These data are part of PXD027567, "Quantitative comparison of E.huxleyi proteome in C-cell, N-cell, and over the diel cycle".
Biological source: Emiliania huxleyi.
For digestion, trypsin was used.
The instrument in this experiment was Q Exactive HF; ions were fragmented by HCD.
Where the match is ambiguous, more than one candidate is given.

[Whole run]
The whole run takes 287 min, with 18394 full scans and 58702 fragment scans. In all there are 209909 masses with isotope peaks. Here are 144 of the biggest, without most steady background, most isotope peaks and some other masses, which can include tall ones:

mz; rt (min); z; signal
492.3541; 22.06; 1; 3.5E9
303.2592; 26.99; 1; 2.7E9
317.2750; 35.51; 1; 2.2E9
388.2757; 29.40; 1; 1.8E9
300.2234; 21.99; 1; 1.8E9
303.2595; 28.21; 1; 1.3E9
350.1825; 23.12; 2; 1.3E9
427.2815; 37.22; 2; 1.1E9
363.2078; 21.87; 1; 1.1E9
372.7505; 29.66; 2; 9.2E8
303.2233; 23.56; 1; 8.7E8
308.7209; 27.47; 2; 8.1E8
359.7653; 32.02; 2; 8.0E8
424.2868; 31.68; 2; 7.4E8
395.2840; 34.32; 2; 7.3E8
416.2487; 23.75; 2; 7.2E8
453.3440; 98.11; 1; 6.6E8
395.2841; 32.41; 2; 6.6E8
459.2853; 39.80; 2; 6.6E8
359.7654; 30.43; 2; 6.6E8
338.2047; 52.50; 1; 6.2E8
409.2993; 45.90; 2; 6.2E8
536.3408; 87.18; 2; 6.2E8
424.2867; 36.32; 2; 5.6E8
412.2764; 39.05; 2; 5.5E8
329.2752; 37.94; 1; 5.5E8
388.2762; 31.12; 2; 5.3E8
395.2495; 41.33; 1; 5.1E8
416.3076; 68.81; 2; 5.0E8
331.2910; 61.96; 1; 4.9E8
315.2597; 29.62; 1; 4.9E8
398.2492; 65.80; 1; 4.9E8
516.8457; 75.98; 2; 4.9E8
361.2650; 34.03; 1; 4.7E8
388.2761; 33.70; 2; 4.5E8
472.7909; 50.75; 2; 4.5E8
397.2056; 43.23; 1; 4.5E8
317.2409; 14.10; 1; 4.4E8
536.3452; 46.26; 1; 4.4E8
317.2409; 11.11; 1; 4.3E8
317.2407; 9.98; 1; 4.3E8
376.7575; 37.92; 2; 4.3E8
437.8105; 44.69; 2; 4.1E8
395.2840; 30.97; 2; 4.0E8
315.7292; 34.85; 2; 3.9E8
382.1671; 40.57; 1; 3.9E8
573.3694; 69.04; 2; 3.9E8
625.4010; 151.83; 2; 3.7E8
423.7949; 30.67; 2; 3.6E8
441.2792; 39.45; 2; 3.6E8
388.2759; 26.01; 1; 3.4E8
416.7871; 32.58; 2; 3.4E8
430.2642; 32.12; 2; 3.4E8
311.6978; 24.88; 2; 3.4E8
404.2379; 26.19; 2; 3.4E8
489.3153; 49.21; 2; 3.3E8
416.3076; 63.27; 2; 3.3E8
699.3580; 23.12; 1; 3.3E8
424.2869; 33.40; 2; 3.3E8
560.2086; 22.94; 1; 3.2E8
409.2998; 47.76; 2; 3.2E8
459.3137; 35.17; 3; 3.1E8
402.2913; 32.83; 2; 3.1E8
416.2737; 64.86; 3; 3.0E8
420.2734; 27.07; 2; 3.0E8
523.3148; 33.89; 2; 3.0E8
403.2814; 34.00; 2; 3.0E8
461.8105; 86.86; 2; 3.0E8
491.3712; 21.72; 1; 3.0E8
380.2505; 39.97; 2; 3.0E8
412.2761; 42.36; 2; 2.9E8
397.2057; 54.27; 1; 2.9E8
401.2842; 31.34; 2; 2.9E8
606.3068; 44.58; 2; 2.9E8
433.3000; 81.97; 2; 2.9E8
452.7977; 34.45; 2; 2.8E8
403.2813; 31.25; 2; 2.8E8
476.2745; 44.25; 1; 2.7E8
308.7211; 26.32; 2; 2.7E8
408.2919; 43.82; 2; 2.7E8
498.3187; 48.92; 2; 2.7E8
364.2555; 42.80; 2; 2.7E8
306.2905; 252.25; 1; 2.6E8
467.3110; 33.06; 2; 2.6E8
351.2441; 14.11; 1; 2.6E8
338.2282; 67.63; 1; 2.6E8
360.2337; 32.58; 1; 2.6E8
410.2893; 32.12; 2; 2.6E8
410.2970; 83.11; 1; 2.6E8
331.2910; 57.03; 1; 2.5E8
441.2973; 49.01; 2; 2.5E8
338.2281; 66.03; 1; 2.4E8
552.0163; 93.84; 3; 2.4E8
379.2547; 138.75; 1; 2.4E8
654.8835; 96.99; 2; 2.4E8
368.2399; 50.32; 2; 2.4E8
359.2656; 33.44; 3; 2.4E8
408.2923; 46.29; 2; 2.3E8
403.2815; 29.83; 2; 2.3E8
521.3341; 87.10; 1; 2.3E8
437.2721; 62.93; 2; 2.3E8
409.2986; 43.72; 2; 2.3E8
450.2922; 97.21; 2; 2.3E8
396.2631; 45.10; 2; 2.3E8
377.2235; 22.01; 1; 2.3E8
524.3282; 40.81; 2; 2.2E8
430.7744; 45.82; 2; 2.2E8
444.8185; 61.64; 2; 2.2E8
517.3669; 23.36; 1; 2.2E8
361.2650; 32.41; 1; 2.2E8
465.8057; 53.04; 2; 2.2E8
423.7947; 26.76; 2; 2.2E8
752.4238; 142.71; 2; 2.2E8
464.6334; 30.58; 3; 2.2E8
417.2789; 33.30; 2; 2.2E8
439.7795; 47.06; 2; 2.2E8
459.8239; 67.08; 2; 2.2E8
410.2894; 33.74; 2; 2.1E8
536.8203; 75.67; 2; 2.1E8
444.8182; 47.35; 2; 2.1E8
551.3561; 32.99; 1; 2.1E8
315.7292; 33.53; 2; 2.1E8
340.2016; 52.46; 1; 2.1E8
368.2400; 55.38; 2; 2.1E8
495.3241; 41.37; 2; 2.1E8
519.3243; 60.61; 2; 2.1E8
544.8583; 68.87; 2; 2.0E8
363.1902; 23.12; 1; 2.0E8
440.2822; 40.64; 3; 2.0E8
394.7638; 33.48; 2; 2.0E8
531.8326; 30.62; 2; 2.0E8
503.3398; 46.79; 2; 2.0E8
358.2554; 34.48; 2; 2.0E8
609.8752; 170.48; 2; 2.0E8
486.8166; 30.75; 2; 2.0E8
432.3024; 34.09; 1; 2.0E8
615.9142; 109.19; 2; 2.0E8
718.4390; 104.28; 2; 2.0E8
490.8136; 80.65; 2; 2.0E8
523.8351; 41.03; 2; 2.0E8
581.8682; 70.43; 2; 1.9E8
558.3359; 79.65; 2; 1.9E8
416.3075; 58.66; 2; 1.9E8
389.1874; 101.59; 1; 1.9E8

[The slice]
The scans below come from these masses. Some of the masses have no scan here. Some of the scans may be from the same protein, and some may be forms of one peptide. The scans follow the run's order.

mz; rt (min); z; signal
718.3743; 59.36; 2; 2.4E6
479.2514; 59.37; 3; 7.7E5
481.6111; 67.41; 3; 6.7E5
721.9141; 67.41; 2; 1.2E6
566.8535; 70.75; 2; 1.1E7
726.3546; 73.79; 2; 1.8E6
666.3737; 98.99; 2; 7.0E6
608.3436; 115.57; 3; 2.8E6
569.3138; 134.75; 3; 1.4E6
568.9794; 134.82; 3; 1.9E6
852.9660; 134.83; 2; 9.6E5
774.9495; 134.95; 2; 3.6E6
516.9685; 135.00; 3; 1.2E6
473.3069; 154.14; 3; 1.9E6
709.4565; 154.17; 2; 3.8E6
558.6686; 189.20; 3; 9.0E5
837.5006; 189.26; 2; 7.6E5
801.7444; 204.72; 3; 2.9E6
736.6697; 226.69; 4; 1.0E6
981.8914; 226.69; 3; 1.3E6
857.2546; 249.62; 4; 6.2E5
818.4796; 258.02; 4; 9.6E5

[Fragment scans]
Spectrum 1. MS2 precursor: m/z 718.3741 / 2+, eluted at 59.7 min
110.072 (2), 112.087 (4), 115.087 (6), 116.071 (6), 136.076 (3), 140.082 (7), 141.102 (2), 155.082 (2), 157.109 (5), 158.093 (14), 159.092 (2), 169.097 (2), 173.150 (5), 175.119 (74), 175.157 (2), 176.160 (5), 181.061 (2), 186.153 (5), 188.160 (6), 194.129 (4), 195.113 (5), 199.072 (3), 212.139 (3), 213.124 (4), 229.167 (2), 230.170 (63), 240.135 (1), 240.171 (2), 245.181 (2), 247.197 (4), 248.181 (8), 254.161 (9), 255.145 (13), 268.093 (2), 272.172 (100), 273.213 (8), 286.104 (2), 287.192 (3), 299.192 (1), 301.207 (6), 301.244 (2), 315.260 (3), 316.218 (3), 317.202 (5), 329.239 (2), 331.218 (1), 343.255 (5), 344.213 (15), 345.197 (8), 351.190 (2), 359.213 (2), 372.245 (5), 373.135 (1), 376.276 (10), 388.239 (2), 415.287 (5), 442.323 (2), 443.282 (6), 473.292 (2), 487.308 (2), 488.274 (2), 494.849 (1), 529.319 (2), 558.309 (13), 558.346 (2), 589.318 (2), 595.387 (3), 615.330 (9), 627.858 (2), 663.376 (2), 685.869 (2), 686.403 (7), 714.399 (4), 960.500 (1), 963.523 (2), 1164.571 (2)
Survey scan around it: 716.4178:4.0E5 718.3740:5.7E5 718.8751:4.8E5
Shortlist:
1. [TMT6plex]-NVDGVYTADPR, probability 0.99
Source protein: Uncharacterized protein (EMIHUDRAFT_456186, R1DAG5)
Peak identities: 175.119: y(1)+ +R, 272.172: y(2)+ +P, 344.213: b(1)+ +[TMT6plex]-N, 443.282: b(2)+ +V, 558.309: b(3)+ +D, 615.330: b(4)+ +G, 714.399: b(5)+ +V, 1164.571: b(9)+, 157.109: y(1)-H2O+, 158.093: y(1)-NH3+, 254.161: y(2)-H2O+, 255.145: y(2)-NH3+, 960.500: b(7)-H2O+, 316.218: a(1)+, 415.287: a(2)+, 686.403: a(5)+, 112.087: imm(R-NH3), 136.076: imm(Y), 230.170: intact tag

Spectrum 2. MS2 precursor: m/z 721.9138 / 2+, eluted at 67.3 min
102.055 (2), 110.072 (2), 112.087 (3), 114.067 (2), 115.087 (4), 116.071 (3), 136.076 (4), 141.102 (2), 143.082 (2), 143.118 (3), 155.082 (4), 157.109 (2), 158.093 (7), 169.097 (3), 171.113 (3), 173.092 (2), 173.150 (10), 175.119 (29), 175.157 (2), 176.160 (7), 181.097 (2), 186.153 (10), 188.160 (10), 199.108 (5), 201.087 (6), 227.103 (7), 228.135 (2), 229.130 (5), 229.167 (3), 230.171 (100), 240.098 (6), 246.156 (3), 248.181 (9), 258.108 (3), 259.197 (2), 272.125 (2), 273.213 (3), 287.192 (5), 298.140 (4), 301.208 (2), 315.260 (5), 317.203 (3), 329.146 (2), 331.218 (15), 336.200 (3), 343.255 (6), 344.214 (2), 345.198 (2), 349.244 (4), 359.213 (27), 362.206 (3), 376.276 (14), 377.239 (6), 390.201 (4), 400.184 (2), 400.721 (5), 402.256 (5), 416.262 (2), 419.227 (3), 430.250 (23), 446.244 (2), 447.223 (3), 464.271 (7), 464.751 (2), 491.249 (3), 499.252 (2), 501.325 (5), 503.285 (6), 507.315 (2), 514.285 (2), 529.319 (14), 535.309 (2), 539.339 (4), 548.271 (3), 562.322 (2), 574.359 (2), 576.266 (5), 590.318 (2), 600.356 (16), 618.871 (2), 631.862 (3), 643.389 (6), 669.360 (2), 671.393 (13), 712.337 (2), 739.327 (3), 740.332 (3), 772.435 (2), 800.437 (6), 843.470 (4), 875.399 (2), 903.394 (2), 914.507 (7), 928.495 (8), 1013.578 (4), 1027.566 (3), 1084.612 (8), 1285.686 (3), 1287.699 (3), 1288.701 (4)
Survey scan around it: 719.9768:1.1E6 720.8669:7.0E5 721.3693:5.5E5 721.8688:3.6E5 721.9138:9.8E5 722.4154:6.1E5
Shortlist:
1. [TMT6plex]-EAVAAEQVAVAR, probability 0.99
Source protein: Uncharacterized protein (EMIHUDRAFT_456186, R1DAG5)
Peak identities: 175.119: y(1)+ +R, 246.156: y(2)+ +A, 416.262: y(4)+ +AV, 643.389: y(6)+ +QV, 772.435: y(7)+ +E, 843.470: y(8)+ +A, 914.507: y(9)+ +A, 1013.578: y(10)+ +V, 1084.612: y(11)+ +A, 359.213: b(1)+ +[TMT6plex]-E, 430.250: b(2)+ +A, 529.319: b(3)+ +V, 600.356: b(4)+ +A, 671.393: b(5)+ +A, 800.437: b(6)+ +E, 928.495: b(7)+ +Q, 1027.566: b(8)+ +V, 157.109: y(1)-H2O+, 158.093: y(1)-NH3+, 229.130: y(2)-NH3+, 331.218: a(1)+, 402.256: a(2)+, 501.325: a(3)+, 272.125: internal AAE, 329.146: internal AEQ, 400.184: internal AAEQ, 102.055: imm(E), 112.087: imm(R-NH3), 230.171: intact tag

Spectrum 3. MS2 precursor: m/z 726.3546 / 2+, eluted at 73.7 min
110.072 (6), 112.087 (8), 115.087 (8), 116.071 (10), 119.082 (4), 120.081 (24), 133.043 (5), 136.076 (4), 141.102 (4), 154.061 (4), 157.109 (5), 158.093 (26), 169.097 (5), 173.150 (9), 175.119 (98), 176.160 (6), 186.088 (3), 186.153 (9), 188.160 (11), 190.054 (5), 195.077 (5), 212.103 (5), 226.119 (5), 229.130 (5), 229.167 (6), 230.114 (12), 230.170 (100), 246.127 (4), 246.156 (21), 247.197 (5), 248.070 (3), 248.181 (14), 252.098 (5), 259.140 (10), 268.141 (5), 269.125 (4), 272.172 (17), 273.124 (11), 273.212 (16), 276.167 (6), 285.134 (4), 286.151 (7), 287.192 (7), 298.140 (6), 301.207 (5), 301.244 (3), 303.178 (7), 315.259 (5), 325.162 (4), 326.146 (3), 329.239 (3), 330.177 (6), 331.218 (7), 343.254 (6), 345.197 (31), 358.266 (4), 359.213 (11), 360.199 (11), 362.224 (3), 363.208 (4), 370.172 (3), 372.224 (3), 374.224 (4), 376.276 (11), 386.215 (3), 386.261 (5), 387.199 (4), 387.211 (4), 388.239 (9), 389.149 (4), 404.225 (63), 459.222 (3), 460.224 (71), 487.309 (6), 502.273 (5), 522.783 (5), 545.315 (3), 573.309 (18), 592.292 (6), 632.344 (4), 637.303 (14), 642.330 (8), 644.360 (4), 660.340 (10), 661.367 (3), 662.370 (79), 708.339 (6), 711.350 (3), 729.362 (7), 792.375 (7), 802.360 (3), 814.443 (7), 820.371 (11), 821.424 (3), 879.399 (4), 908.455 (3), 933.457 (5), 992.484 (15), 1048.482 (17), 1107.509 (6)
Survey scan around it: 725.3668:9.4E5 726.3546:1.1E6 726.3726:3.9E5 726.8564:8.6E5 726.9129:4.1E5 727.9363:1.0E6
Shortlist:
1. [TMT6plex]-DDLSC[Carbamidomethyl]LDTQR, probability 0.99
Source protein: Uncharacterized protein (EMIHUDRAFT_456186, R1DAG5)
Peak identities: 175.119: y(1)+ +R, 303.178: y(2)+ +Q, 404.225: y(3)+ +T, 879.399: y(7)+, 992.484: y(8)+ +L, 1107.509: y(9)+ +D, 345.197: b(1)+ +[TMT6plex]-D, 460.224: b(2)+ +D, 573.309: b(3)+ +L, 660.340: b(4)+ +S, 820.371: b(5)+ +C[Carbamidomethyl], 933.457: b(6)+ +L, 1048.482: b(7)+ +D, 157.109: y(1)-H2O+, 158.093: y(1)-NH3+, 286.151: y(2)-NH3+, 386.215: y(3)-H2O+, 387.199: y(3)-NH3+, 642.330: b(4)-H2O+, 802.360: b(5)-H2O+, 545.315: a(3)+, 632.344: a(4)+, 792.375: a(5)+, 389.149: internal C[Carbamidomethyl]LD, 112.087: imm(R-NH3), 133.043: imm(C(cam)), 230.170: intact tag

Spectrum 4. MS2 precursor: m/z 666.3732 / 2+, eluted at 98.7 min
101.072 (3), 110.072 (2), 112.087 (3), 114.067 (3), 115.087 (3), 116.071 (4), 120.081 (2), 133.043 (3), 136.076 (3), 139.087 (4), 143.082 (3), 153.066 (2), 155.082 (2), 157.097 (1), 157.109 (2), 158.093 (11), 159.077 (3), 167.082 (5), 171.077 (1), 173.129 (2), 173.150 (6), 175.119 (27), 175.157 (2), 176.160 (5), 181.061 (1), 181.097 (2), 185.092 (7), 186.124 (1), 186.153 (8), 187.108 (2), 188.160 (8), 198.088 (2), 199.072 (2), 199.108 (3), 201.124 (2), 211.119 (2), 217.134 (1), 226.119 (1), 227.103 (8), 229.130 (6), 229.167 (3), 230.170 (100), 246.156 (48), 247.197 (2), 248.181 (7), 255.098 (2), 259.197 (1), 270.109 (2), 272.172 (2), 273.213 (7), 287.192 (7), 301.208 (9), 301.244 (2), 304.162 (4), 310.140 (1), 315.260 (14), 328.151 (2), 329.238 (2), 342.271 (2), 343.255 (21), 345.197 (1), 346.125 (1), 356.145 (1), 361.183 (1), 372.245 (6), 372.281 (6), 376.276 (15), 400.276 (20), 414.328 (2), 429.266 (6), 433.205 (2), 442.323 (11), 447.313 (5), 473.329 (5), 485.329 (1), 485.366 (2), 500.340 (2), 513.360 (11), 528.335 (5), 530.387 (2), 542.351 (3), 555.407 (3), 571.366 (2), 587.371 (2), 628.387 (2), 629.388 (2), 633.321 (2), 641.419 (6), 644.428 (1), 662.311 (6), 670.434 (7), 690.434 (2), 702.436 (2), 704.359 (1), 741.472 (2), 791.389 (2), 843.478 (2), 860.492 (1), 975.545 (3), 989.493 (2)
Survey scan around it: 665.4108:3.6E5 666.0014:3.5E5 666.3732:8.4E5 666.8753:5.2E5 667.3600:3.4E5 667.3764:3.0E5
Shortlist:
1. [TMT6plex]-IVIDATEDAR, probability 0.95
Source protein: Uncharacterized protein (EMIHUDRAFT_456186, R1DAG5)
Peak identities: 175.119: y(1)+ +R, 246.156: y(2)+ +A, 361.183: y(3)+ +D, 662.311: y(6)+ +ATE, 989.493: y(9)+ +VID, 343.255: b(1)+ +[TMT6plex]-I, 442.323: b(2)+ +V, 555.407: b(3)+ +I, 670.434: b(4)+ +D, 741.472: b(5)+ +A, 157.109: y(1)-H2O+, 158.093: y(1)-NH3+, 229.130: y(2)-NH3+, 315.260: a(1)+, 414.328: a(2)+, 346.125: internal TED, 112.087: imm(R-NH3), 230.170: intact tag

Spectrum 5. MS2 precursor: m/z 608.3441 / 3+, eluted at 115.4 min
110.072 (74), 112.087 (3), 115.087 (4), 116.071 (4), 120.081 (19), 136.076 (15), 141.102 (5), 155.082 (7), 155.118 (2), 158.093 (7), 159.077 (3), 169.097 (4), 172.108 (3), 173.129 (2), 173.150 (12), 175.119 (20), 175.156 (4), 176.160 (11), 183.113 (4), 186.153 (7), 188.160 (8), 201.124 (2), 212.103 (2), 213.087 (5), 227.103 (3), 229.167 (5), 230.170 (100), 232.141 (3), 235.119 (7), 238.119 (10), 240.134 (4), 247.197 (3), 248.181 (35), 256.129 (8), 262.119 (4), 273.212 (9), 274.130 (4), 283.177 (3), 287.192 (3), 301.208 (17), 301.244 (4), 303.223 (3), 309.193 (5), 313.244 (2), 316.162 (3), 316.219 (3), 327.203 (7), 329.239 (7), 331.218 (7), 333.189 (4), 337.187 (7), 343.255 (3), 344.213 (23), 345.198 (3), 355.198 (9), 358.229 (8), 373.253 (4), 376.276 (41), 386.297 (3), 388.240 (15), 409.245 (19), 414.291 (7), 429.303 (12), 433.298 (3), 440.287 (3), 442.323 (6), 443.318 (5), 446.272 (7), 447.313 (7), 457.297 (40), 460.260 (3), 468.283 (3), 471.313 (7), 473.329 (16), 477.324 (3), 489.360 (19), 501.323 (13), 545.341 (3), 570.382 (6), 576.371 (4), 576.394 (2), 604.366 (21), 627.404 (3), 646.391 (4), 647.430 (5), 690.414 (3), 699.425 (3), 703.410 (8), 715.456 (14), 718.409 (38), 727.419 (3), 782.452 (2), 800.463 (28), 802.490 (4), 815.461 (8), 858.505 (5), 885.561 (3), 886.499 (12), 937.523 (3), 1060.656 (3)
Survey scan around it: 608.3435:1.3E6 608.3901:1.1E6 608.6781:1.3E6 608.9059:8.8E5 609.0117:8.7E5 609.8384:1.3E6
Shortlist:
1. [TMT6plex]-NIFNPAHPGTVITGR, probability 0.99
Source protein: Uncharacterized protein (EMIHUDRAFT_456186, R1DAG5)
Peak identities: 175.119: y(1)+ +R, 232.141: y(2)+ +G, 333.189: y(3)+ +T, 446.272: y(4)+ +I, 545.341: y(5)+ +V, 646.391: y(6)+ +T, 703.410: y(7)+ +G, 800.463: y(8)+ +P, 937.523: y(9)+ +H, 344.213: b(1)+ +[TMT6plex]-N, 457.297: b(2)+ +I, 604.366: b(3)+ +F, 718.409: b(4)+ +N, 815.461: b(5)+ +P, 886.499: b(6)+ +A, 158.093: y(1)-NH3+, 316.162: y(3)-NH3+, 782.452: y(8)-H2O+, 460.260: y(9)-H2O++, 316.219: a(1)+, 429.303: a(2)+, 576.371: a(3)+, 690.414: a(4)+, 858.505: a(6)+, 238.119: internal PGT-H2O, 256.129: internal PGT, 355.198: internal PGTV, 468.283: internal PGTVI, 110.072: imm(H), 112.087: imm(R-NH3), 120.081: imm(F), 230.170: intact tag

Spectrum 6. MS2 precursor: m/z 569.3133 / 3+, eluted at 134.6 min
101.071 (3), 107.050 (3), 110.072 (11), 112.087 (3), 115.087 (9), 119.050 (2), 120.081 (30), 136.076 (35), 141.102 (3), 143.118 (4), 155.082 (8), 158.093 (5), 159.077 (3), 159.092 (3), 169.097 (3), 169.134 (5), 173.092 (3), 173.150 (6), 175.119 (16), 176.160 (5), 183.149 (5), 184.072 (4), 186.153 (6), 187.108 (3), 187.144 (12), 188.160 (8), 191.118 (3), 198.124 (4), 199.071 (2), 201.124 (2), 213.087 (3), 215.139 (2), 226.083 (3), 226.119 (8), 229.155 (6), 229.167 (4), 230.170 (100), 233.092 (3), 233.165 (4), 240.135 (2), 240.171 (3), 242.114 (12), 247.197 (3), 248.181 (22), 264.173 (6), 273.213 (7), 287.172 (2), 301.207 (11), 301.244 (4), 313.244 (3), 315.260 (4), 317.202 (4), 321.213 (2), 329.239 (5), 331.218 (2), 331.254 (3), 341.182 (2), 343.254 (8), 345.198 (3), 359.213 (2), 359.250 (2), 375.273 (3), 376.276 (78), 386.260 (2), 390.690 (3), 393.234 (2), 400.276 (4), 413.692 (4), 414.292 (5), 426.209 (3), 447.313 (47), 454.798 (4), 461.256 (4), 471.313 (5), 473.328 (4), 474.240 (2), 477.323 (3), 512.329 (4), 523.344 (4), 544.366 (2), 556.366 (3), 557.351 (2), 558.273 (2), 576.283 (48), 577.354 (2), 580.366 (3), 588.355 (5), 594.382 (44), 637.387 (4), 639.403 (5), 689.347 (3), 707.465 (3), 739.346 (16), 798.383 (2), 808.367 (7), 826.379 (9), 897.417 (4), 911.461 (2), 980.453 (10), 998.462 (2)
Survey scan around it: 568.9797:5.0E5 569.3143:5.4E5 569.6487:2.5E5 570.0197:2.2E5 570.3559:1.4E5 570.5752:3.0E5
Shortlist:
1. [TMT6plex]-SGSDYSATIFAK[TMT6plex] at M+1, probability 0.99
Source protein: Uncharacterized protein (EMIHUDRAFT_456186, R1DAG5)
Peak identities: 376.276: y(1)+ +K[TMT6plex], 447.313: y(2)+ +A, 594.382: y(3)+ +F, 707.465: y(4)+ +I, 317.202: b(1)+ +[TMT6plex]-S, 461.256: b(3)+ +GS, 576.283: b(4)+ +D, 739.346: b(5)+ +Y, 826.379: b(6)+ +S, 897.417: b(7)+ +A, 998.462: b(8)+ +T, 359.250: y(1)-NH3+, 577.354: y(3)-NH3+, 558.273: b(4)-H2O+, 808.367: b(6)-H2O+, 980.453: b(8)-H2O+, 798.383: a(6)+, 155.082: internal AT-H2O, 159.077: internal SA, 173.092: internal AT, 187.144: internal TI-CO, 215.139: internal TI, 120.081: imm(F), 136.076: imm(Y), 230.170: intact tag

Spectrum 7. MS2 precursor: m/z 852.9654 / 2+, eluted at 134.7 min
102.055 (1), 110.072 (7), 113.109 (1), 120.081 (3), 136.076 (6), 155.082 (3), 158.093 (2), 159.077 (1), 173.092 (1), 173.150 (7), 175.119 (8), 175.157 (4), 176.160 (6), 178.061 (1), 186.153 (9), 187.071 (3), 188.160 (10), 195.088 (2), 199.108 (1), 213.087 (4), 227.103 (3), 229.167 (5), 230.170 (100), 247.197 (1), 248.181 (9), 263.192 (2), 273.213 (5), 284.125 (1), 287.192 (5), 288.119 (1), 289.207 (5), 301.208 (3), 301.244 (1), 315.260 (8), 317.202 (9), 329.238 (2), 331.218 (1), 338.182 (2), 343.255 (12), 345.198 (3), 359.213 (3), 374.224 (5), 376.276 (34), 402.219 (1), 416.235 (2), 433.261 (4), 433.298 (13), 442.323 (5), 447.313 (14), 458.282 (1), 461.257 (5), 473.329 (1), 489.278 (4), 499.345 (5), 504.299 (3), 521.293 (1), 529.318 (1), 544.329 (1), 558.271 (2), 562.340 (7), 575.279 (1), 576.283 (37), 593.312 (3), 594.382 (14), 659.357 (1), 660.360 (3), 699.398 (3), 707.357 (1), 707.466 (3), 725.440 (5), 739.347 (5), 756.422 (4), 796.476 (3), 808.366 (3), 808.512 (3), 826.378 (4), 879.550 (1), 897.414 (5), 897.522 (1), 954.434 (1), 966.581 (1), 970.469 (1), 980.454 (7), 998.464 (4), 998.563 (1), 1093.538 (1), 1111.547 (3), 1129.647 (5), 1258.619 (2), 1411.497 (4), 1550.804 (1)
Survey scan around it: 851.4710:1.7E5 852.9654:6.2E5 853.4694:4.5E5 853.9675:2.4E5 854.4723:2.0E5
Shortlist:
1. [TMT6plex]-SGSDYSATIFAK[TMT6plex], probability 0.99
Source protein: Uncharacterized protein (EMIHUDRAFT_456186, R1DAG5)
Peak identities: 376.276: y(1)+ +K[TMT6plex], 447.313: y(2)+ +A, 594.382: y(3)+ +F, 707.466: y(4)+ +I, 808.512: y(5)+ +T, 879.550: y(6)+ +A, 966.581: y(7)+ +S, 1129.647: y(8)+ +Y, 317.202: b(1)+ +[TMT6plex]-S, 374.224: b(2)+ +G, 461.257: b(3)+ +S, 576.283: b(4)+ +D, 739.347: b(5)+ +Y, 826.378: b(6)+ +S, 897.414: b(7)+ +A, 998.464: b(8)+ +T, 1111.547: b(9)+ +I, 1258.619: b(10)+ +F, 558.271: b(4)-H2O+, 808.366: b(6)-H2O+, 980.454: b(8)-H2O+, 1093.538: b(9)-H2O+, 289.207: a(1)+, 433.261: a(3)+, 970.469: a(8)+, 120.081: imm(F), 136.076: imm(Y), 230.170: intact tag

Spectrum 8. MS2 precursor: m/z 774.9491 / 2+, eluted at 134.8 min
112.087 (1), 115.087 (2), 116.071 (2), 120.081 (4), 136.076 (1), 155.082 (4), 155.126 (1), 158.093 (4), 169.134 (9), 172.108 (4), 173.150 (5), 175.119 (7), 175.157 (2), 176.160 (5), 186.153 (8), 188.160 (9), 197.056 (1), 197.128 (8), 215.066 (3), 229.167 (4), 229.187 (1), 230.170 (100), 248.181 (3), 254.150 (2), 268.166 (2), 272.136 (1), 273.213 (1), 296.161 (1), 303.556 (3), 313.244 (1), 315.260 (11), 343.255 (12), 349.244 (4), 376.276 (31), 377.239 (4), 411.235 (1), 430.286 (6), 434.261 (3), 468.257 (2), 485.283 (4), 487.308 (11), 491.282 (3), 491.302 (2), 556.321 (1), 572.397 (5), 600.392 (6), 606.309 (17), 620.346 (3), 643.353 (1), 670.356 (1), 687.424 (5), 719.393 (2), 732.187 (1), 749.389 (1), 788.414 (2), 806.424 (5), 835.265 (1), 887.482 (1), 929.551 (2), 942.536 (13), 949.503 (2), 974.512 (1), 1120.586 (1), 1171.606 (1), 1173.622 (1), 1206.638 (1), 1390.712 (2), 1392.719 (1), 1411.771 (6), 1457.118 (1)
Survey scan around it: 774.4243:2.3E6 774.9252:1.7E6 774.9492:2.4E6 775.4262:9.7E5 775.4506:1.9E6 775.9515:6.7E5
Shortlist:
1. [TMT6plex]-ISGISIEEDK[TMT6plex], probability 0.99
Source protein: Uncharacterized protein (EMIHUDRAFT_456186, R1DAG5)
Peak identities: 376.276: y(1)+ +K[TMT6plex], 491.302: y(2)+ +D, 620.346: y(3)+ +E, 749.389: y(4)+ +E, 949.503: y(6)+ +SI, 1206.638: y(9)+ +SGI, 343.255: b(1)+ +[TMT6plex]-I, 430.286: b(2)+ +S, 487.308: b(3)+ +G, 600.392: b(4)+ +I, 687.424: b(5)+ +S, 929.551: b(7)+ +IE, 1173.622: b(9)+ +ED, 315.260: a(1)+, 572.397: a(4)+, 230.170: intact tag
Probable second peptide in the scan: [TMT6plex]-FGGDLSVSAGPVGR, 2+, precursor 774.42. Ions: 175.119: y(1)+, 434.261: b(2)+, 485.283: y(5)+, 491.282: b(3)+, 556.321: y(6)+, 606.309: b(4)+, 643.353: y(7)+, 719.393: b(5)+, 806.424: b(6)+, 942.536: y(10)+, 1120.586: b(10)+, 1171.606: y(13)+

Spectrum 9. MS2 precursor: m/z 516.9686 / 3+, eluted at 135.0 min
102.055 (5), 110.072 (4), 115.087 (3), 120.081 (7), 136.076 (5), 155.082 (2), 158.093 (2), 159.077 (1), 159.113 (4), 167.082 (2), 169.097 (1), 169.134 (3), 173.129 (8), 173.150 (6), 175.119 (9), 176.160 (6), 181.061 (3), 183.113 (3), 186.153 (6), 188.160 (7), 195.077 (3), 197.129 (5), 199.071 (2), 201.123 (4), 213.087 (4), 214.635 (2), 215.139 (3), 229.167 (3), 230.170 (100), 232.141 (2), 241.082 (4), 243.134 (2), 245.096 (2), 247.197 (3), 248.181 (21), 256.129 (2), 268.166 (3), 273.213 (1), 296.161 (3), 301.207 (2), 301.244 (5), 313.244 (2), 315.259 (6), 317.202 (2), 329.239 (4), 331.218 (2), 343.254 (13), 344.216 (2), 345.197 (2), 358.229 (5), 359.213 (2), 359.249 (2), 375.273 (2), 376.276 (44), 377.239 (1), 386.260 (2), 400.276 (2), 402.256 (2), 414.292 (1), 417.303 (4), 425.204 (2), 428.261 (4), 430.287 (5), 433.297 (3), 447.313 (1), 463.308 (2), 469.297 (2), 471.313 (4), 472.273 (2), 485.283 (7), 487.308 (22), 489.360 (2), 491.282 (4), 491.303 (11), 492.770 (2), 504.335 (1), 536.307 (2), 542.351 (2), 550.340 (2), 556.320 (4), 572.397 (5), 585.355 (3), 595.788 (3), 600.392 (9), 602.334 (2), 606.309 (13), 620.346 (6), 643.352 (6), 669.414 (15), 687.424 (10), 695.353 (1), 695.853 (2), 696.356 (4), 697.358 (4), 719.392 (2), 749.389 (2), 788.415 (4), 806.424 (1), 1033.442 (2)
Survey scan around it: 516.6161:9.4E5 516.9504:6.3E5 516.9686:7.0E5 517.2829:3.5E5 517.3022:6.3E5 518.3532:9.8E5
The same neutral mass as scan 8, at another charge and at about the same time. Shared peaks include that scan's b(2)+, b(3)+, b(4)+, b(5)+, y(1)+, y(2)+, y(3)+ and y(4)+.
Shortlist:
1. [TMT6plex]-ISGISIEEDK[TMT6plex], probability 0.99
Source protein: Uncharacterized protein (EMIHUDRAFT_456186, R1DAG5)
Peak identities: 376.276: y(1)+ +K[TMT6plex], 491.303: y(2)+ +D, 620.346: y(3)+ +E, 749.389: y(4)+ +E, 343.254: b(1)+ +[TMT6plex]-I, 430.287: b(2)+ +S, 487.308: b(3)+ +G, 600.392: b(4)+ +I, 687.424: b(5)+ +S, 359.249: y(1)-NH3+, 602.334: y(3)-H2O+, 469.297: b(3)-H2O+, 669.414: b(5)-H2O+, 315.259: a(1)+, 572.397: a(4)+, 102.055: imm(E), 230.170: intact tag
Probable second peptide in the scan: [TMT6plex]-FGGDLSVSAGPVGR, 3+, precursor 516.62. Ions: 175.119: y(1)+, 232.141: y(2)+, 428.261: y(4)+, 485.283: y(5)+, 491.282: b(3)+, 556.320: y(6)+, 606.309: b(4)+, 643.352: y(7)+, 719.392: b(5)+, 806.424: b(6)+

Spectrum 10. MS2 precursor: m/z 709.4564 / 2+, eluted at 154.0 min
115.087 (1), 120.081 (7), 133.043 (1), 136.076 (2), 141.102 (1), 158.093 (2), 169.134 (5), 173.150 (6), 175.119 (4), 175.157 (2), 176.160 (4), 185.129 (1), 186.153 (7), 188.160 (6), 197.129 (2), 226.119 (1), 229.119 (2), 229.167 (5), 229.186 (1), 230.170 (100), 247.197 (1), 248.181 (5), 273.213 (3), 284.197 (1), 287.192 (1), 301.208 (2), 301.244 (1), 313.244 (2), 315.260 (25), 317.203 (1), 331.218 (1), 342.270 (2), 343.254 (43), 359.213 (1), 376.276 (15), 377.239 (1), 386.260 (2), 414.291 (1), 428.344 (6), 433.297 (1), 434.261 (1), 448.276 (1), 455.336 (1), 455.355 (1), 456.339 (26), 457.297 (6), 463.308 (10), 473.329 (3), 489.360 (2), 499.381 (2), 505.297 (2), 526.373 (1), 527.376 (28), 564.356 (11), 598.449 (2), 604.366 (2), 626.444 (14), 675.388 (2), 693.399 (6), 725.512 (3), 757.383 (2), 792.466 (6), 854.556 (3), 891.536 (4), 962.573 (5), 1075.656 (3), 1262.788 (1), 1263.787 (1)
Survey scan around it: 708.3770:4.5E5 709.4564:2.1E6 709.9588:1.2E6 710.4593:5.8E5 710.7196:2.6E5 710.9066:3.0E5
Shortlist:
1. [TMT6plex]-LIAVVETSK[TMT6plex], probability 0.99
Source protein: Uncharacterized protein (EMIHUDRAFT_456186, R1DAG5)
Peak identities: 376.276: y(1)+ +K[TMT6plex], 463.308: y(2)+ +S, 564.356: y(3)+ +T, 693.399: y(4)+ +E, 792.466: y(5)+ +V, 891.536: y(6)+ +V, 962.573: y(7)+ +A, 1075.656: y(8)+ +I, 343.254: b(1)+ +[TMT6plex]-L, 456.339: b(2)+ +I, 527.376: b(3)+ +A, 626.444: b(4)+ +V, 725.512: b(5)+ +V, 854.556: b(6)+ +E, 675.388: y(4)-H2O+, 315.260: a(1)+, 428.344: a(2)+, 499.381: a(3)+, 598.449: a(4)+, 185.129: internal IA, 229.119: internal VE, 284.197: internal IAV, 230.170: intact tag

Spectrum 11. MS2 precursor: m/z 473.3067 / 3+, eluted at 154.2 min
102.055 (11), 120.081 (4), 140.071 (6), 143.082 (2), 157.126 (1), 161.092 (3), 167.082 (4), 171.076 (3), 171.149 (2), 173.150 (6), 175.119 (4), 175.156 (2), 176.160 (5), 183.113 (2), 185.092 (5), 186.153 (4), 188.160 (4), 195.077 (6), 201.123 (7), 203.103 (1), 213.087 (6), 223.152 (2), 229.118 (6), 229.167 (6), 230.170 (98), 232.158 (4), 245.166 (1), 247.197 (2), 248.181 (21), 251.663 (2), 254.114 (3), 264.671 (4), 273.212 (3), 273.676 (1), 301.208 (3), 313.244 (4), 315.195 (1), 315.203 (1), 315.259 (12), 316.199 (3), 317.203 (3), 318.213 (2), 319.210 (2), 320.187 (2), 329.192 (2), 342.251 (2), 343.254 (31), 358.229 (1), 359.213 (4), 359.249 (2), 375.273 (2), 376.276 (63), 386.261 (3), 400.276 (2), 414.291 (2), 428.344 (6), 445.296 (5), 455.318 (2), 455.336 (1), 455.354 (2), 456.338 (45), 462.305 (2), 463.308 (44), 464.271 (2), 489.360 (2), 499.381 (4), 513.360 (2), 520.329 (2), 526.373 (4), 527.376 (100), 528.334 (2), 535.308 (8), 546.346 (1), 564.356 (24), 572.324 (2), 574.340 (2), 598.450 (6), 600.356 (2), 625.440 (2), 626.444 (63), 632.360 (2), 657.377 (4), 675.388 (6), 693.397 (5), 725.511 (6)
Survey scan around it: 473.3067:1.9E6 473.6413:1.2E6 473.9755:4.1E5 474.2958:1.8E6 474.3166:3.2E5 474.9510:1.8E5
Same neutral mass as scan 10, in a different charge state and at about the same time. Shared peaks include scan 10's b(2)+, b(3)+, b(4)+, b(5)+, y(1)+, y(2)+, y(3)+ and y(4)+.
Shortlist:
1. [TMT6plex]-LIAVVETSK[TMT6plex], probability 0.99
Source protein: Uncharacterized protein (EMIHUDRAFT_456186, R1DAG5)
Peak identities: 376.276: y(1)+ +K[TMT6plex], 463.308: y(2)+ +S, 232.158: y(2)++, 564.356: y(3)+ +T, 693.397: y(4)+ +E, 343.254: b(1)+ +[TMT6plex]-L, 456.338: b(2)+ +I, 527.376: b(3)+ +A, 626.444: b(4)+ +V, 725.511: b(5)+ +V, 359.249: y(1)-NH3+, 445.296: y(2)-H2O+, 223.152: y(2)-H2O++, 546.346: y(3)-H2O+, 273.676: y(3)-H2O++, 675.388: y(4)-H2O+, 315.259: a(1)+, 428.344: a(2)+, 499.381: a(3)+, 598.450: a(4)+, 201.123: internal VE-CO, 229.118: internal VE, 102.055: imm(E), 230.170: intact tag

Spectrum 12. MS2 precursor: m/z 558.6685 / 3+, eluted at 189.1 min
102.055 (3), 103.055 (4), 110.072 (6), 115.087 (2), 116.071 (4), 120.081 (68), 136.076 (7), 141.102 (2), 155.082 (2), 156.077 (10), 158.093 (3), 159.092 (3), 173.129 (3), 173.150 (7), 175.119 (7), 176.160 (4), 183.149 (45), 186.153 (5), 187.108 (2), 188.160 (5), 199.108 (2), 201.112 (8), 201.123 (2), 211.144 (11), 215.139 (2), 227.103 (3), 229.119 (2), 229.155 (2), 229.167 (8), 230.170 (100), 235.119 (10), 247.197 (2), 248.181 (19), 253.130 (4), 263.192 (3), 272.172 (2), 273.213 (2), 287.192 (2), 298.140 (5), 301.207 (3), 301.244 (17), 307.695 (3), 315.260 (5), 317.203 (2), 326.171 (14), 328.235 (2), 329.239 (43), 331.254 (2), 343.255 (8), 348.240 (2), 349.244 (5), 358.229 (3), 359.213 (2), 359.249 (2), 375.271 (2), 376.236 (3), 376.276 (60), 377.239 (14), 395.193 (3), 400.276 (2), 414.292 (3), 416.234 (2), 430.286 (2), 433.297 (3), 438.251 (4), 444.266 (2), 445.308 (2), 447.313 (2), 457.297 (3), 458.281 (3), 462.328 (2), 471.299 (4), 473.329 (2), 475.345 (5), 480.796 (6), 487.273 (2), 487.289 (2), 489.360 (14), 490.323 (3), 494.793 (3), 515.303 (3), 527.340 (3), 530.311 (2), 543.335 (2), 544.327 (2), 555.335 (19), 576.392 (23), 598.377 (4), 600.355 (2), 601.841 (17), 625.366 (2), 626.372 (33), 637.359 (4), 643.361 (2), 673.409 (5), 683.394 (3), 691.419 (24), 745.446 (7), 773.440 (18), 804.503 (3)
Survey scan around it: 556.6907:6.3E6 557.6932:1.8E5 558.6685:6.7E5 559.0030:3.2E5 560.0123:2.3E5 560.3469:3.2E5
Shortlist:
1. [TMT6plex]-VPEAFPIDSLK[TMT6plex], probability 0.99
Source protein: Uncharacterized protein (EMIHUDRAFT_456186, R1DAG5)
Peak identities: 376.276: y(1)+ +K[TMT6plex], 489.360: y(2)+ +L, 576.392: y(3)+ +S, 691.419: y(4)+ +D, 804.503: y(5)+ +I, 329.239: b(1)+ +[TMT6plex]-V, 555.335: b(3)+ +PE, 626.372: b(4)+ +A, 773.440: b(5)+ +F, 359.249: y(1)-NH3+, 673.409: y(4)-H2O+, 301.244: a(1)+, 527.340: a(3)+, 598.377: a(4)+, 745.446: a(5)+, 173.129: internal SL-CO, 183.149: internal PI-CO, 199.108: internal PE-CO, 201.123: internal SL, 211.144: internal PI, 227.103: internal PE, 229.119: internal ID, 298.140: internal PEA, 326.171: internal PID, 102.055: imm(E), 120.081: imm(F), 230.170: intact tag

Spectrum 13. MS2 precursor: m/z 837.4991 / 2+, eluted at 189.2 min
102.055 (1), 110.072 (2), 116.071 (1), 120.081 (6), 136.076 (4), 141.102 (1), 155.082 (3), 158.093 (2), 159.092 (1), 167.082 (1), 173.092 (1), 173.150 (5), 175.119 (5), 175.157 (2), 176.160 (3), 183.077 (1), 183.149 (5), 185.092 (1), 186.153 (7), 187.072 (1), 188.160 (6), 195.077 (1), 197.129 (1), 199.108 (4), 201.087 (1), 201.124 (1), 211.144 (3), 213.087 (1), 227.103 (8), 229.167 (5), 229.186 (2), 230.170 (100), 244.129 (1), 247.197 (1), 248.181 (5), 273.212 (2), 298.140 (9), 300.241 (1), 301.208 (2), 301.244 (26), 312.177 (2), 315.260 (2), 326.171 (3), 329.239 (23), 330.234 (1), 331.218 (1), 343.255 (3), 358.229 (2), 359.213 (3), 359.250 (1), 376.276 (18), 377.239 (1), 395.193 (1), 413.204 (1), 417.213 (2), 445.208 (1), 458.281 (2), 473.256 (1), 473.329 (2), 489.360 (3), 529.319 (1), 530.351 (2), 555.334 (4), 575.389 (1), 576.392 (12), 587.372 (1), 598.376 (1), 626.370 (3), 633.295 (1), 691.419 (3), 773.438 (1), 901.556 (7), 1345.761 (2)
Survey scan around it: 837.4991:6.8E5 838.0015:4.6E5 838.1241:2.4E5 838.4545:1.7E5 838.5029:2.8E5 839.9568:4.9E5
Same neutral mass as scan 12, at another charge and at about the same time. The peaks in common include scan 12's b(1)+, b(3)+, b(4)+, b(5)+, y(1)+, y(2)+, y(3)+ and y(4)+.
Shortlist:
1. [TMT6plex]-VPEAFPIDSLK[TMT6plex], probability 0.99
Source protein: Uncharacterized protein (EMIHUDRAFT_456186, R1DAG5)
Peak identities: 376.276: y(1)+ +K[TMT6plex], 489.360: y(2)+ +L, 576.392: y(3)+ +S, 691.419: y(4)+ +D, 901.556: y(6)+ +PI, 1345.761: y(10)+, 329.239: b(1)+ +[TMT6plex]-V, 555.334: b(3)+ +PE, 626.370: b(4)+ +A, 773.438: b(5)+ +F, 359.250: y(1)-NH3+, 301.244: a(1)+, 598.376: a(4)+, 298.140: internal PEA, 326.171: internal PID, 413.204: internal PIDS, 445.208: internal PEAF, 102.055: imm(E), 120.081: imm(F), 230.170: intact tag

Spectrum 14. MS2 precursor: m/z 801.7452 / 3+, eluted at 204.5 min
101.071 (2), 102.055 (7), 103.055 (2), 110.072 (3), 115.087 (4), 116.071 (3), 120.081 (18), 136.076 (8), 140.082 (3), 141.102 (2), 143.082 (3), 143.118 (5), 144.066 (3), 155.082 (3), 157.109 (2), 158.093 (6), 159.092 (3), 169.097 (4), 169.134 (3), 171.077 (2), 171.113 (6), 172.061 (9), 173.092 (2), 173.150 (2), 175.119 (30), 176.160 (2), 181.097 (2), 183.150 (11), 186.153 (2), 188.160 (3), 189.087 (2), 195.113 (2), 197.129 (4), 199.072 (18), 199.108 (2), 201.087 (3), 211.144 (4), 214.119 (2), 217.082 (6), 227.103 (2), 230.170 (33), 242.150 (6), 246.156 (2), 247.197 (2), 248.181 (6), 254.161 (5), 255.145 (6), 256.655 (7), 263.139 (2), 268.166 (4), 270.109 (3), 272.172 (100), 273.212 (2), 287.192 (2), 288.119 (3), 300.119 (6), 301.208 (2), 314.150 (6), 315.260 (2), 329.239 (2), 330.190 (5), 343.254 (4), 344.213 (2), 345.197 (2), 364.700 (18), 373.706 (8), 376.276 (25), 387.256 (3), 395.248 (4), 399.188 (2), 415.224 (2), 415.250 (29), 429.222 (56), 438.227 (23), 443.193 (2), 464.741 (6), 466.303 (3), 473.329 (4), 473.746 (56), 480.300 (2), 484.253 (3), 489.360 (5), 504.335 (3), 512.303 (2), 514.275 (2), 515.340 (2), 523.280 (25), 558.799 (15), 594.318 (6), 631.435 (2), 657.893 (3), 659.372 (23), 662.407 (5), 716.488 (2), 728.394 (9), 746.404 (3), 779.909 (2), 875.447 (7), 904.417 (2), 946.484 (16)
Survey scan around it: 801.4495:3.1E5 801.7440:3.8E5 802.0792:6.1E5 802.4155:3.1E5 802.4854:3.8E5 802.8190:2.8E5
Shortlist:
1. [TMT6plex]-GGAPFSEAVAAAVAAGYAEPDPR, probability 0.99
Source protein: Uncharacterized protein (EMIHUDRAFT_456186, R1DAG5)
Peak identities: 175.119: y(1)+ +R, 272.172: y(2)+ +P, 484.253: y(4)+ +PD, 904.417: y(8)+, 287.192: b(1)+ +[TMT6plex]-G, 344.213: b(2)+ +G, 415.250: b(3)+ +A, 512.303: b(4)+ +P, 659.372: b(5)+ +F, 746.404: b(6)+ +S, 875.447: b(7)+ +E, 946.484: b(8)+ +A, 157.109: y(1)-H2O+, 158.093: y(1)-NH3+, 254.161: y(2)-H2O+, 255.145: y(2)-NH3+, 728.394: b(6)-H2O+, 387.256: a(3)+, 214.119: internal AAA, 242.150: internal AVA, 270.109: internal SEA-H2O, 288.119: internal SEA, 102.055: imm(E), 120.081: imm(F), 136.076: imm(Y), 230.170: intact tag

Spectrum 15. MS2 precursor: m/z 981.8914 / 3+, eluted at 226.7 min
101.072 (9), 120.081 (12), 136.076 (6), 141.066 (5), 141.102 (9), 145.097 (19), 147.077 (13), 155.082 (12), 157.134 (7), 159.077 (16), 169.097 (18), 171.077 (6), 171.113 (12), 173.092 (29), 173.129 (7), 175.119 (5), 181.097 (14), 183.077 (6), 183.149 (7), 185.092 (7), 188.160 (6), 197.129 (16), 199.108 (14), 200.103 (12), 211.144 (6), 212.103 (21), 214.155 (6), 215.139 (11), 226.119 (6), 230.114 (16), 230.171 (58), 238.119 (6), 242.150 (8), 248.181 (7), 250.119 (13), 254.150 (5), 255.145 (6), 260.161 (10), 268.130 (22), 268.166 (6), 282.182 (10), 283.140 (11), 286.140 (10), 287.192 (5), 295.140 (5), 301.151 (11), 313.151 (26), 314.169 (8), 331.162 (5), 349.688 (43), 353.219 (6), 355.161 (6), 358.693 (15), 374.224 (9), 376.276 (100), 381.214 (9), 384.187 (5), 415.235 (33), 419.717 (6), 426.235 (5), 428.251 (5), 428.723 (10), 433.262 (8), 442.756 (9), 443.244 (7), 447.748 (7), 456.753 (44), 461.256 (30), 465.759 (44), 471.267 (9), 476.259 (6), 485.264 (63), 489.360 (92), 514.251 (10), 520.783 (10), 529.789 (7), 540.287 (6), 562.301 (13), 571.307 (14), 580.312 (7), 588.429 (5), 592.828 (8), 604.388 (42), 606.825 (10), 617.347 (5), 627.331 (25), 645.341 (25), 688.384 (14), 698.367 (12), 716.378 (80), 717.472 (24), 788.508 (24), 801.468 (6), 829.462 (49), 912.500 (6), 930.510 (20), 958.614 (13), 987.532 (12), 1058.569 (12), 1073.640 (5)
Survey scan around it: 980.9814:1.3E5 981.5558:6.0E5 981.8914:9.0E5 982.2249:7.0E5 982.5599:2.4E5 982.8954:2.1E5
Shortlist:
1. [TMT6plex]-GSSPSALTGATAQLPTSLDGLAIDLK[TMT6plex] at M+1, probability 0.99
Source protein: Uncharacterized protein (EMIHUDRAFT_456186, R1DAG5)
Peak identities: 376.276: y(1)+ +K[TMT6plex], 489.360: y(2)+ +L, 604.388: y(3)+ +D, 717.472: y(4)+ +I, 788.508: y(5)+ +A, 958.614: y(7)+ +GL, 1073.640: y(8)+ +D, 287.192: b(1)+ +[TMT6plex]-G, 374.224: b(2)+ +S, 461.256: b(3)+ +S, 645.341: b(5)+ +PS, 716.378: b(6)+ +A, 829.462: b(7)+ +L, 930.510: b(8)+ +T, 987.532: b(9)+ +G, 1058.569: b(10)+ +A, 443.244: b(3)-H2O+, 627.331: b(5)-H2O+, 698.367: b(6)-H2O+, 912.500: b(8)-H2O+, 433.262: a(3)+, 617.347: a(5)+, 688.384: a(6)+, 801.468: a(7)+, 212.103: internal TGA-H2O, 230.114: internal TGA, 242.150: internal GLA, 268.130: internal PTS-H2O, 283.140: internal TAQ-H2O, 286.140: internal PTS, 301.151: internal TAQ, 331.162: internal TGAT, 514.251: internal PTSLD, 101.072: imm(Q), 230.171: intact tag

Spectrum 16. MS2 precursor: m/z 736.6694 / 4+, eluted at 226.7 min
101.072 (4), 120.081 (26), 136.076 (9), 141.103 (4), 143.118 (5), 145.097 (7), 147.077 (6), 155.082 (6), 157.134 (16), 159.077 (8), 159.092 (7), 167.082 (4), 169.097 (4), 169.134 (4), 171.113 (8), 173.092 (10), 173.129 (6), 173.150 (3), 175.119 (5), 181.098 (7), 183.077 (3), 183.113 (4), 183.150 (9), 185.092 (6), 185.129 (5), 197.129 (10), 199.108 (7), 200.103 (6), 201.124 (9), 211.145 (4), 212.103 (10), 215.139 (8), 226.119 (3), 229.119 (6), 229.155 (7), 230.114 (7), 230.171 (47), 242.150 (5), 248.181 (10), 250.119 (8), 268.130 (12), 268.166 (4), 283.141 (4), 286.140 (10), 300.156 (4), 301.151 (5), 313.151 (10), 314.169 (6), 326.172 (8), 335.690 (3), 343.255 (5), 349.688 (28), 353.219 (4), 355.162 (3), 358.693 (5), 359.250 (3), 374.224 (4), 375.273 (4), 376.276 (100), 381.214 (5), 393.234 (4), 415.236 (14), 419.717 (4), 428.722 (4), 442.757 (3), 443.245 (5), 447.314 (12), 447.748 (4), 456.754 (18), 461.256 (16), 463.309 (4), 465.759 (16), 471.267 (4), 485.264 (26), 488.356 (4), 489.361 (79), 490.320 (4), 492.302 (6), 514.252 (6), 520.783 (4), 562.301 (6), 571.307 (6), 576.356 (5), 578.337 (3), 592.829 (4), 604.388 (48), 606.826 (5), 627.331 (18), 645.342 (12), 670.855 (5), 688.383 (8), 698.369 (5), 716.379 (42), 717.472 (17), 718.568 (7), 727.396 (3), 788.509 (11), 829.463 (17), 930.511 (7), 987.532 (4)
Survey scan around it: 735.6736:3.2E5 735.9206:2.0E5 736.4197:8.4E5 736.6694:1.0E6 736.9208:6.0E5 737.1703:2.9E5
Shortlist:
1. [TMT6plex]-GSSPSALTGATAQLPTSLDGLAIDLK[TMT6plex] at M+1, probability 0.90
Source protein: Uncharacterized protein (EMIHUDRAFT_456186, R1DAG5)
Peak identities: 376.276: y(1)+ +K[TMT6plex], 489.361: y(2)+ +L, 604.388: y(3)+ +D, 717.472: y(4)+ +I, 788.509: y(5)+ +A, 374.224: b(2)+ +[TMT6plex]-GS, 461.256: b(3)+ +S, 645.342: b(5)+ +PS, 716.379: b(6)+ +A, 829.463: b(7)+ +L, 930.511: b(8)+ +T, 987.532: b(9)+ +G, 359.250: y(1)-NH3+, 443.245: b(3)-H2O+, 627.331: b(5)-H2O+, 698.369: b(6)-H2O+, 688.383: a(6)+, 212.103: internal TGA-H2O, 230.114: internal TGA, 242.150: internal GLA, 268.130: internal PTS-H2O, 283.141: internal TAQ-H2O, 286.140: internal PTS, 300.156: internal AID, 301.151: internal TAQ, 514.252: internal PTSLD, 101.072: imm(Q), 230.171: intact tag

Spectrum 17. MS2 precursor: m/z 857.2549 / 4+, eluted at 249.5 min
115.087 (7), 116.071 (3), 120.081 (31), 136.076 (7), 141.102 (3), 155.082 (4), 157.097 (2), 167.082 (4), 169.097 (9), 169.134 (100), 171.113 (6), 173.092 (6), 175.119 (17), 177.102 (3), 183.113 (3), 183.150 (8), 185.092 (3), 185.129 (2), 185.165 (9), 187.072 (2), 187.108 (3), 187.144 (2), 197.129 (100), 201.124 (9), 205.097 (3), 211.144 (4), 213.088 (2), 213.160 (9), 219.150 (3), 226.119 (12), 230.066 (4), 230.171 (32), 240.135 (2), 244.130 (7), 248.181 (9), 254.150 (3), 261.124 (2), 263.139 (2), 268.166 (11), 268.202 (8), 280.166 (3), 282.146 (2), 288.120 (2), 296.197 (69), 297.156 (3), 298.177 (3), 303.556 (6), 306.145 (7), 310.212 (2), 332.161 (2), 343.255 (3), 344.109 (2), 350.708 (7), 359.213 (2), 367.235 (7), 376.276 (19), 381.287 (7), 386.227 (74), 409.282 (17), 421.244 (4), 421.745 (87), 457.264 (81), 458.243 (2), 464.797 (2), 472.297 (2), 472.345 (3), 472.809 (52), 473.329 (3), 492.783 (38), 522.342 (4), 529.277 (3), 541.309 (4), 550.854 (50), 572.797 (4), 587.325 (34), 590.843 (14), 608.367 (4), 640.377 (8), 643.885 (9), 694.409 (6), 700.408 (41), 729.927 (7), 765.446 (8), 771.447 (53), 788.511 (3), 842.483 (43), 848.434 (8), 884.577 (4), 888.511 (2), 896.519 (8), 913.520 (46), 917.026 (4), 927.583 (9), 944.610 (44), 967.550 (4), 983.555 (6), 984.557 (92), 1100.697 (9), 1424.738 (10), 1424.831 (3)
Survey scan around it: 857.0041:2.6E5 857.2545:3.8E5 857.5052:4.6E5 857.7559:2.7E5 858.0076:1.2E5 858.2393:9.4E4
Shortlist:
1. [TMT6plex]-ELDLAAAAPVVIVTGFVAATADGVPTTLK[TMT6plex]R at M+1, probability 0.99
Source protein: Uncharacterized protein (EMIHUDRAFT_456186, R1DAG5)
Peak identities: 175.119: y(1)+ +R, 944.610: y(6)+, 472.809: y(6)++, 522.342: y(7)++ +V, 1100.697: y(8)+ +G, 550.854: y(8)++, 608.367: y(9)++ +D, 643.885: y(10)++ +A, 694.409: y(11)++ +T, 729.927: y(12)++ +A, 765.446: y(13)++ +A, 888.511: y(15)++ +FV, 917.026: y(16)++ +G, 967.550: y(17)++ +T, 359.213: b(1)+ +[TMT6plex]-E, 472.297: b(2)+ +L, 587.325: b(3)+ +D, 700.408: b(4)+ +L, 771.447: b(5)+ +A, 842.483: b(6)+ +A, 913.520: b(7)+ +A, 984.557: b(8)+ +A, 927.583: y(6)-NH3+, 226.119: internal AAT-H2O, 240.135: internal AAP, 244.130: internal AAT, 254.150: internal GVP, 268.166: internal APV, 280.166: internal VPT-H2O, 288.120: internal TAD, 296.197: internal PVV, 298.177: internal VPT, 306.145: internal TGF, 367.235: internal APVV, 409.282: internal PVVI, 120.081: imm(F), 230.171: intact tag

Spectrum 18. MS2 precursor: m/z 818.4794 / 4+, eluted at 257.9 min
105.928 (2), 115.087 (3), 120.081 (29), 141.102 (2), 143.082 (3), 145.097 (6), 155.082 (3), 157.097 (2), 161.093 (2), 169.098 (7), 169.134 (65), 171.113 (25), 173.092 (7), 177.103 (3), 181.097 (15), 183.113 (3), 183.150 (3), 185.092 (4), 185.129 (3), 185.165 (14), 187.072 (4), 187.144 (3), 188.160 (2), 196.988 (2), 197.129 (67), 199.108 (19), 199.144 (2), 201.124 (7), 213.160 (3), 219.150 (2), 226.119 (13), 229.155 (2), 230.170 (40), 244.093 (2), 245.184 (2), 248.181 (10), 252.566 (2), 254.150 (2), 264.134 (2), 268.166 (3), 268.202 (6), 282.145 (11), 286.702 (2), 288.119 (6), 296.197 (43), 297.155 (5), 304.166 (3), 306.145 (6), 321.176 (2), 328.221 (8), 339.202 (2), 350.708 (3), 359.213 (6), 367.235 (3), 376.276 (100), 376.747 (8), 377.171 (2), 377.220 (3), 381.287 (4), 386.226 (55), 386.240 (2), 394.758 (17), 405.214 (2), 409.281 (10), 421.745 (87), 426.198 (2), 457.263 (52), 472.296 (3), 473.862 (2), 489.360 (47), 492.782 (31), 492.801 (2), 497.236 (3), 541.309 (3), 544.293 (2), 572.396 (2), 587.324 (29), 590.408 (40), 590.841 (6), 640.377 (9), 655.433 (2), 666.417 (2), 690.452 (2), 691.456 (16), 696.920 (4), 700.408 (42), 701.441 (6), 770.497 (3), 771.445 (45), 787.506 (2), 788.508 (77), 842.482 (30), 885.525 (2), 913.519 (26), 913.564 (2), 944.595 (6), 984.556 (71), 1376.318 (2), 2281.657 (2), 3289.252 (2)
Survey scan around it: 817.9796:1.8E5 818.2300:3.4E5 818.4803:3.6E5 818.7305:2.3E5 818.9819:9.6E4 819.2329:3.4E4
Shortlist:
1. [TMT6plex]-ELDLAAAAPVVIVTGFVAATADGVPTTLK[TMT6plex] at M+2, probability 0.99
Source protein: Uncharacterized protein (EMIHUDRAFT_456186, R1DAG5)
Peak identities: 376.276: y(1)+ +K[TMT6plex], 489.360: y(2)+ +L, 245.184: y(2)++, 590.408: y(3)+ +T, 691.456: y(4)+ +T, 788.508: y(5)+ +P, 394.758: y(5)++, 944.595: y(7)+ +GV, 359.213: b(1)+ +[TMT6plex]-E, 472.296: b(2)+ +L, 587.324: b(3)+ +D, 700.408: b(4)+ +L, 771.445: b(5)+ +A, 842.482: b(6)+ +A, 913.519: b(7)+ +A, 984.556: b(8)+ +A, 572.396: y(3)-H2O+, 286.702: y(3)-H2O++, 770.497: y(5)-H2O+, 386.240: y(5)-NH3++, 885.525: a(7)+, 115.087: internal AA-CO, 141.102: internal AP-CO, 143.082: internal AA, 145.097: internal AT-CO, 155.082: internal AT-H2O, 157.097: internal GV, 169.098: internal AP, 169.134: internal PV-CO, 171.113: internal VA, 173.092: internal AT, 181.097: internal PT-H2O, 183.113: internal VT-H2O, 185.129: internal LA, 185.165: internal VI-CO, 187.072: internal AD, 197.129: internal PV, 199.108: internal PT, 199.144: internal VV, 201.124: internal VT, 213.160: internal VI, 244.093: internal ADG, 254.150: internal GVP, 268.166: internal APV, 288.119: internal TAD, 296.197: internal PVV, 304.166: internal GFV, 306.145: internal TGF, 339.202: internal AAPV, 367.235: internal APVV, 405.214: internal VTGF, 409.281: internal PVVI, 120.081: imm(F), 230.170: intact tag

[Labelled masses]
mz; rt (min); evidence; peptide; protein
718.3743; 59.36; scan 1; [TMT6plex]-NVDGVYTADPR; Uncharacterized protein (R1DAG5)
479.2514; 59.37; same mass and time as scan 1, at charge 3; [TMT6plex]-NVDGVYTADPR; Uncharacterized protein (R1DAG5)
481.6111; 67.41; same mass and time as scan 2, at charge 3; [TMT6plex]-EAVAAEQVAVAR; Uncharacterized protein (R1DAG5)
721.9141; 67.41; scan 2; [TMT6plex]-EAVAAEQVAVAR; Uncharacterized protein (R1DAG5)
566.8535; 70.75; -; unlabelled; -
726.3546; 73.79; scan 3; [TMT6plex]-DDLSC[Carbamidomethyl]LDTQR; Uncharacterized protein (R1DAG5)
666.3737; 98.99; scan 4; [TMT6plex]-IVIDATEDAR; Uncharacterized protein (R1DAG5)
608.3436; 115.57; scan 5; [TMT6plex]-NIFNPAHPGTVITGR; Uncharacterized protein (R1DAG5)
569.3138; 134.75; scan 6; [TMT6plex]-SGSDYSATIFAK[TMT6plex] at M+1; Uncharacterized protein (R1DAG5)
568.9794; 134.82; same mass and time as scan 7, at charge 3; [TMT6plex]-SGSDYSATIFAK[TMT6plex]; Uncharacterized protein (R1DAG5)
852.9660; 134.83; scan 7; [TMT6plex]-SGSDYSATIFAK[TMT6plex]; Uncharacterized protein (R1DAG5)
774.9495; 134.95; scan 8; [TMT6plex]-ISGISIEEDK[TMT6plex]; Uncharacterized protein (R1DAG5)
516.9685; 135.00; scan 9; [TMT6plex]-ISGISIEEDK[TMT6plex]; Uncharacterized protein (R1DAG5)
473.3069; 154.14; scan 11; [TMT6plex]-LIAVVETSK[TMT6plex]; Uncharacterized protein (R1DAG5)
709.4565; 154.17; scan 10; [TMT6plex]-LIAVVETSK[TMT6plex]; Uncharacterized protein (R1DAG5)
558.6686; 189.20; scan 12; [TMT6plex]-VPEAFPIDSLK[TMT6plex]; Uncharacterized protein (R1DAG5)
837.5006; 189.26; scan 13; [TMT6plex]-VPEAFPIDSLK[TMT6plex]; Uncharacterized protein (R1DAG5)
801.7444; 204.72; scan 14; [TMT6plex]-GGAPFSEAVAAAVAAGYAEPDPR; Uncharacterized protein (R1DAG5)
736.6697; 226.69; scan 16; [TMT6plex]-GSSPSALTGATAQLPTSLDGLAIDLK[TMT6plex] at M+1; Uncharacterized protein (R1DAG5)
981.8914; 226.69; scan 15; [TMT6plex]-GSSPSALTGATAQLPTSLDGLAIDLK[TMT6plex] at M+1; Uncharacterized protein (R1DAG5)
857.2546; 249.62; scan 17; [TMT6plex]-ELDLAAAAPVVIVTGFVAATADGVPTTLK[TMT6plex]R at M+1; Uncharacterized protein (R1DAG5)
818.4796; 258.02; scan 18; [TMT6plex]-ELDLAAAAPVVIVTGFVAATADGVPTTLK[TMT6plex] at M+2; Uncharacterized protein (R1DAG5)

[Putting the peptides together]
- Scans 1, 2, 3, 4, 5, 6, 7, 8, 9, 10, 11, 12, 13, 14, 15, 16, 17 and 18: 13 peptides of Uncharacterized protein (EMIHUDRAFT_456186, R1DAG5). These scans cover residues 14-22, 33-44, 165-206, 218-228, 230-240, 274-288, 410-419, 562-587, 657-666 and 761-793 of its 846 residues.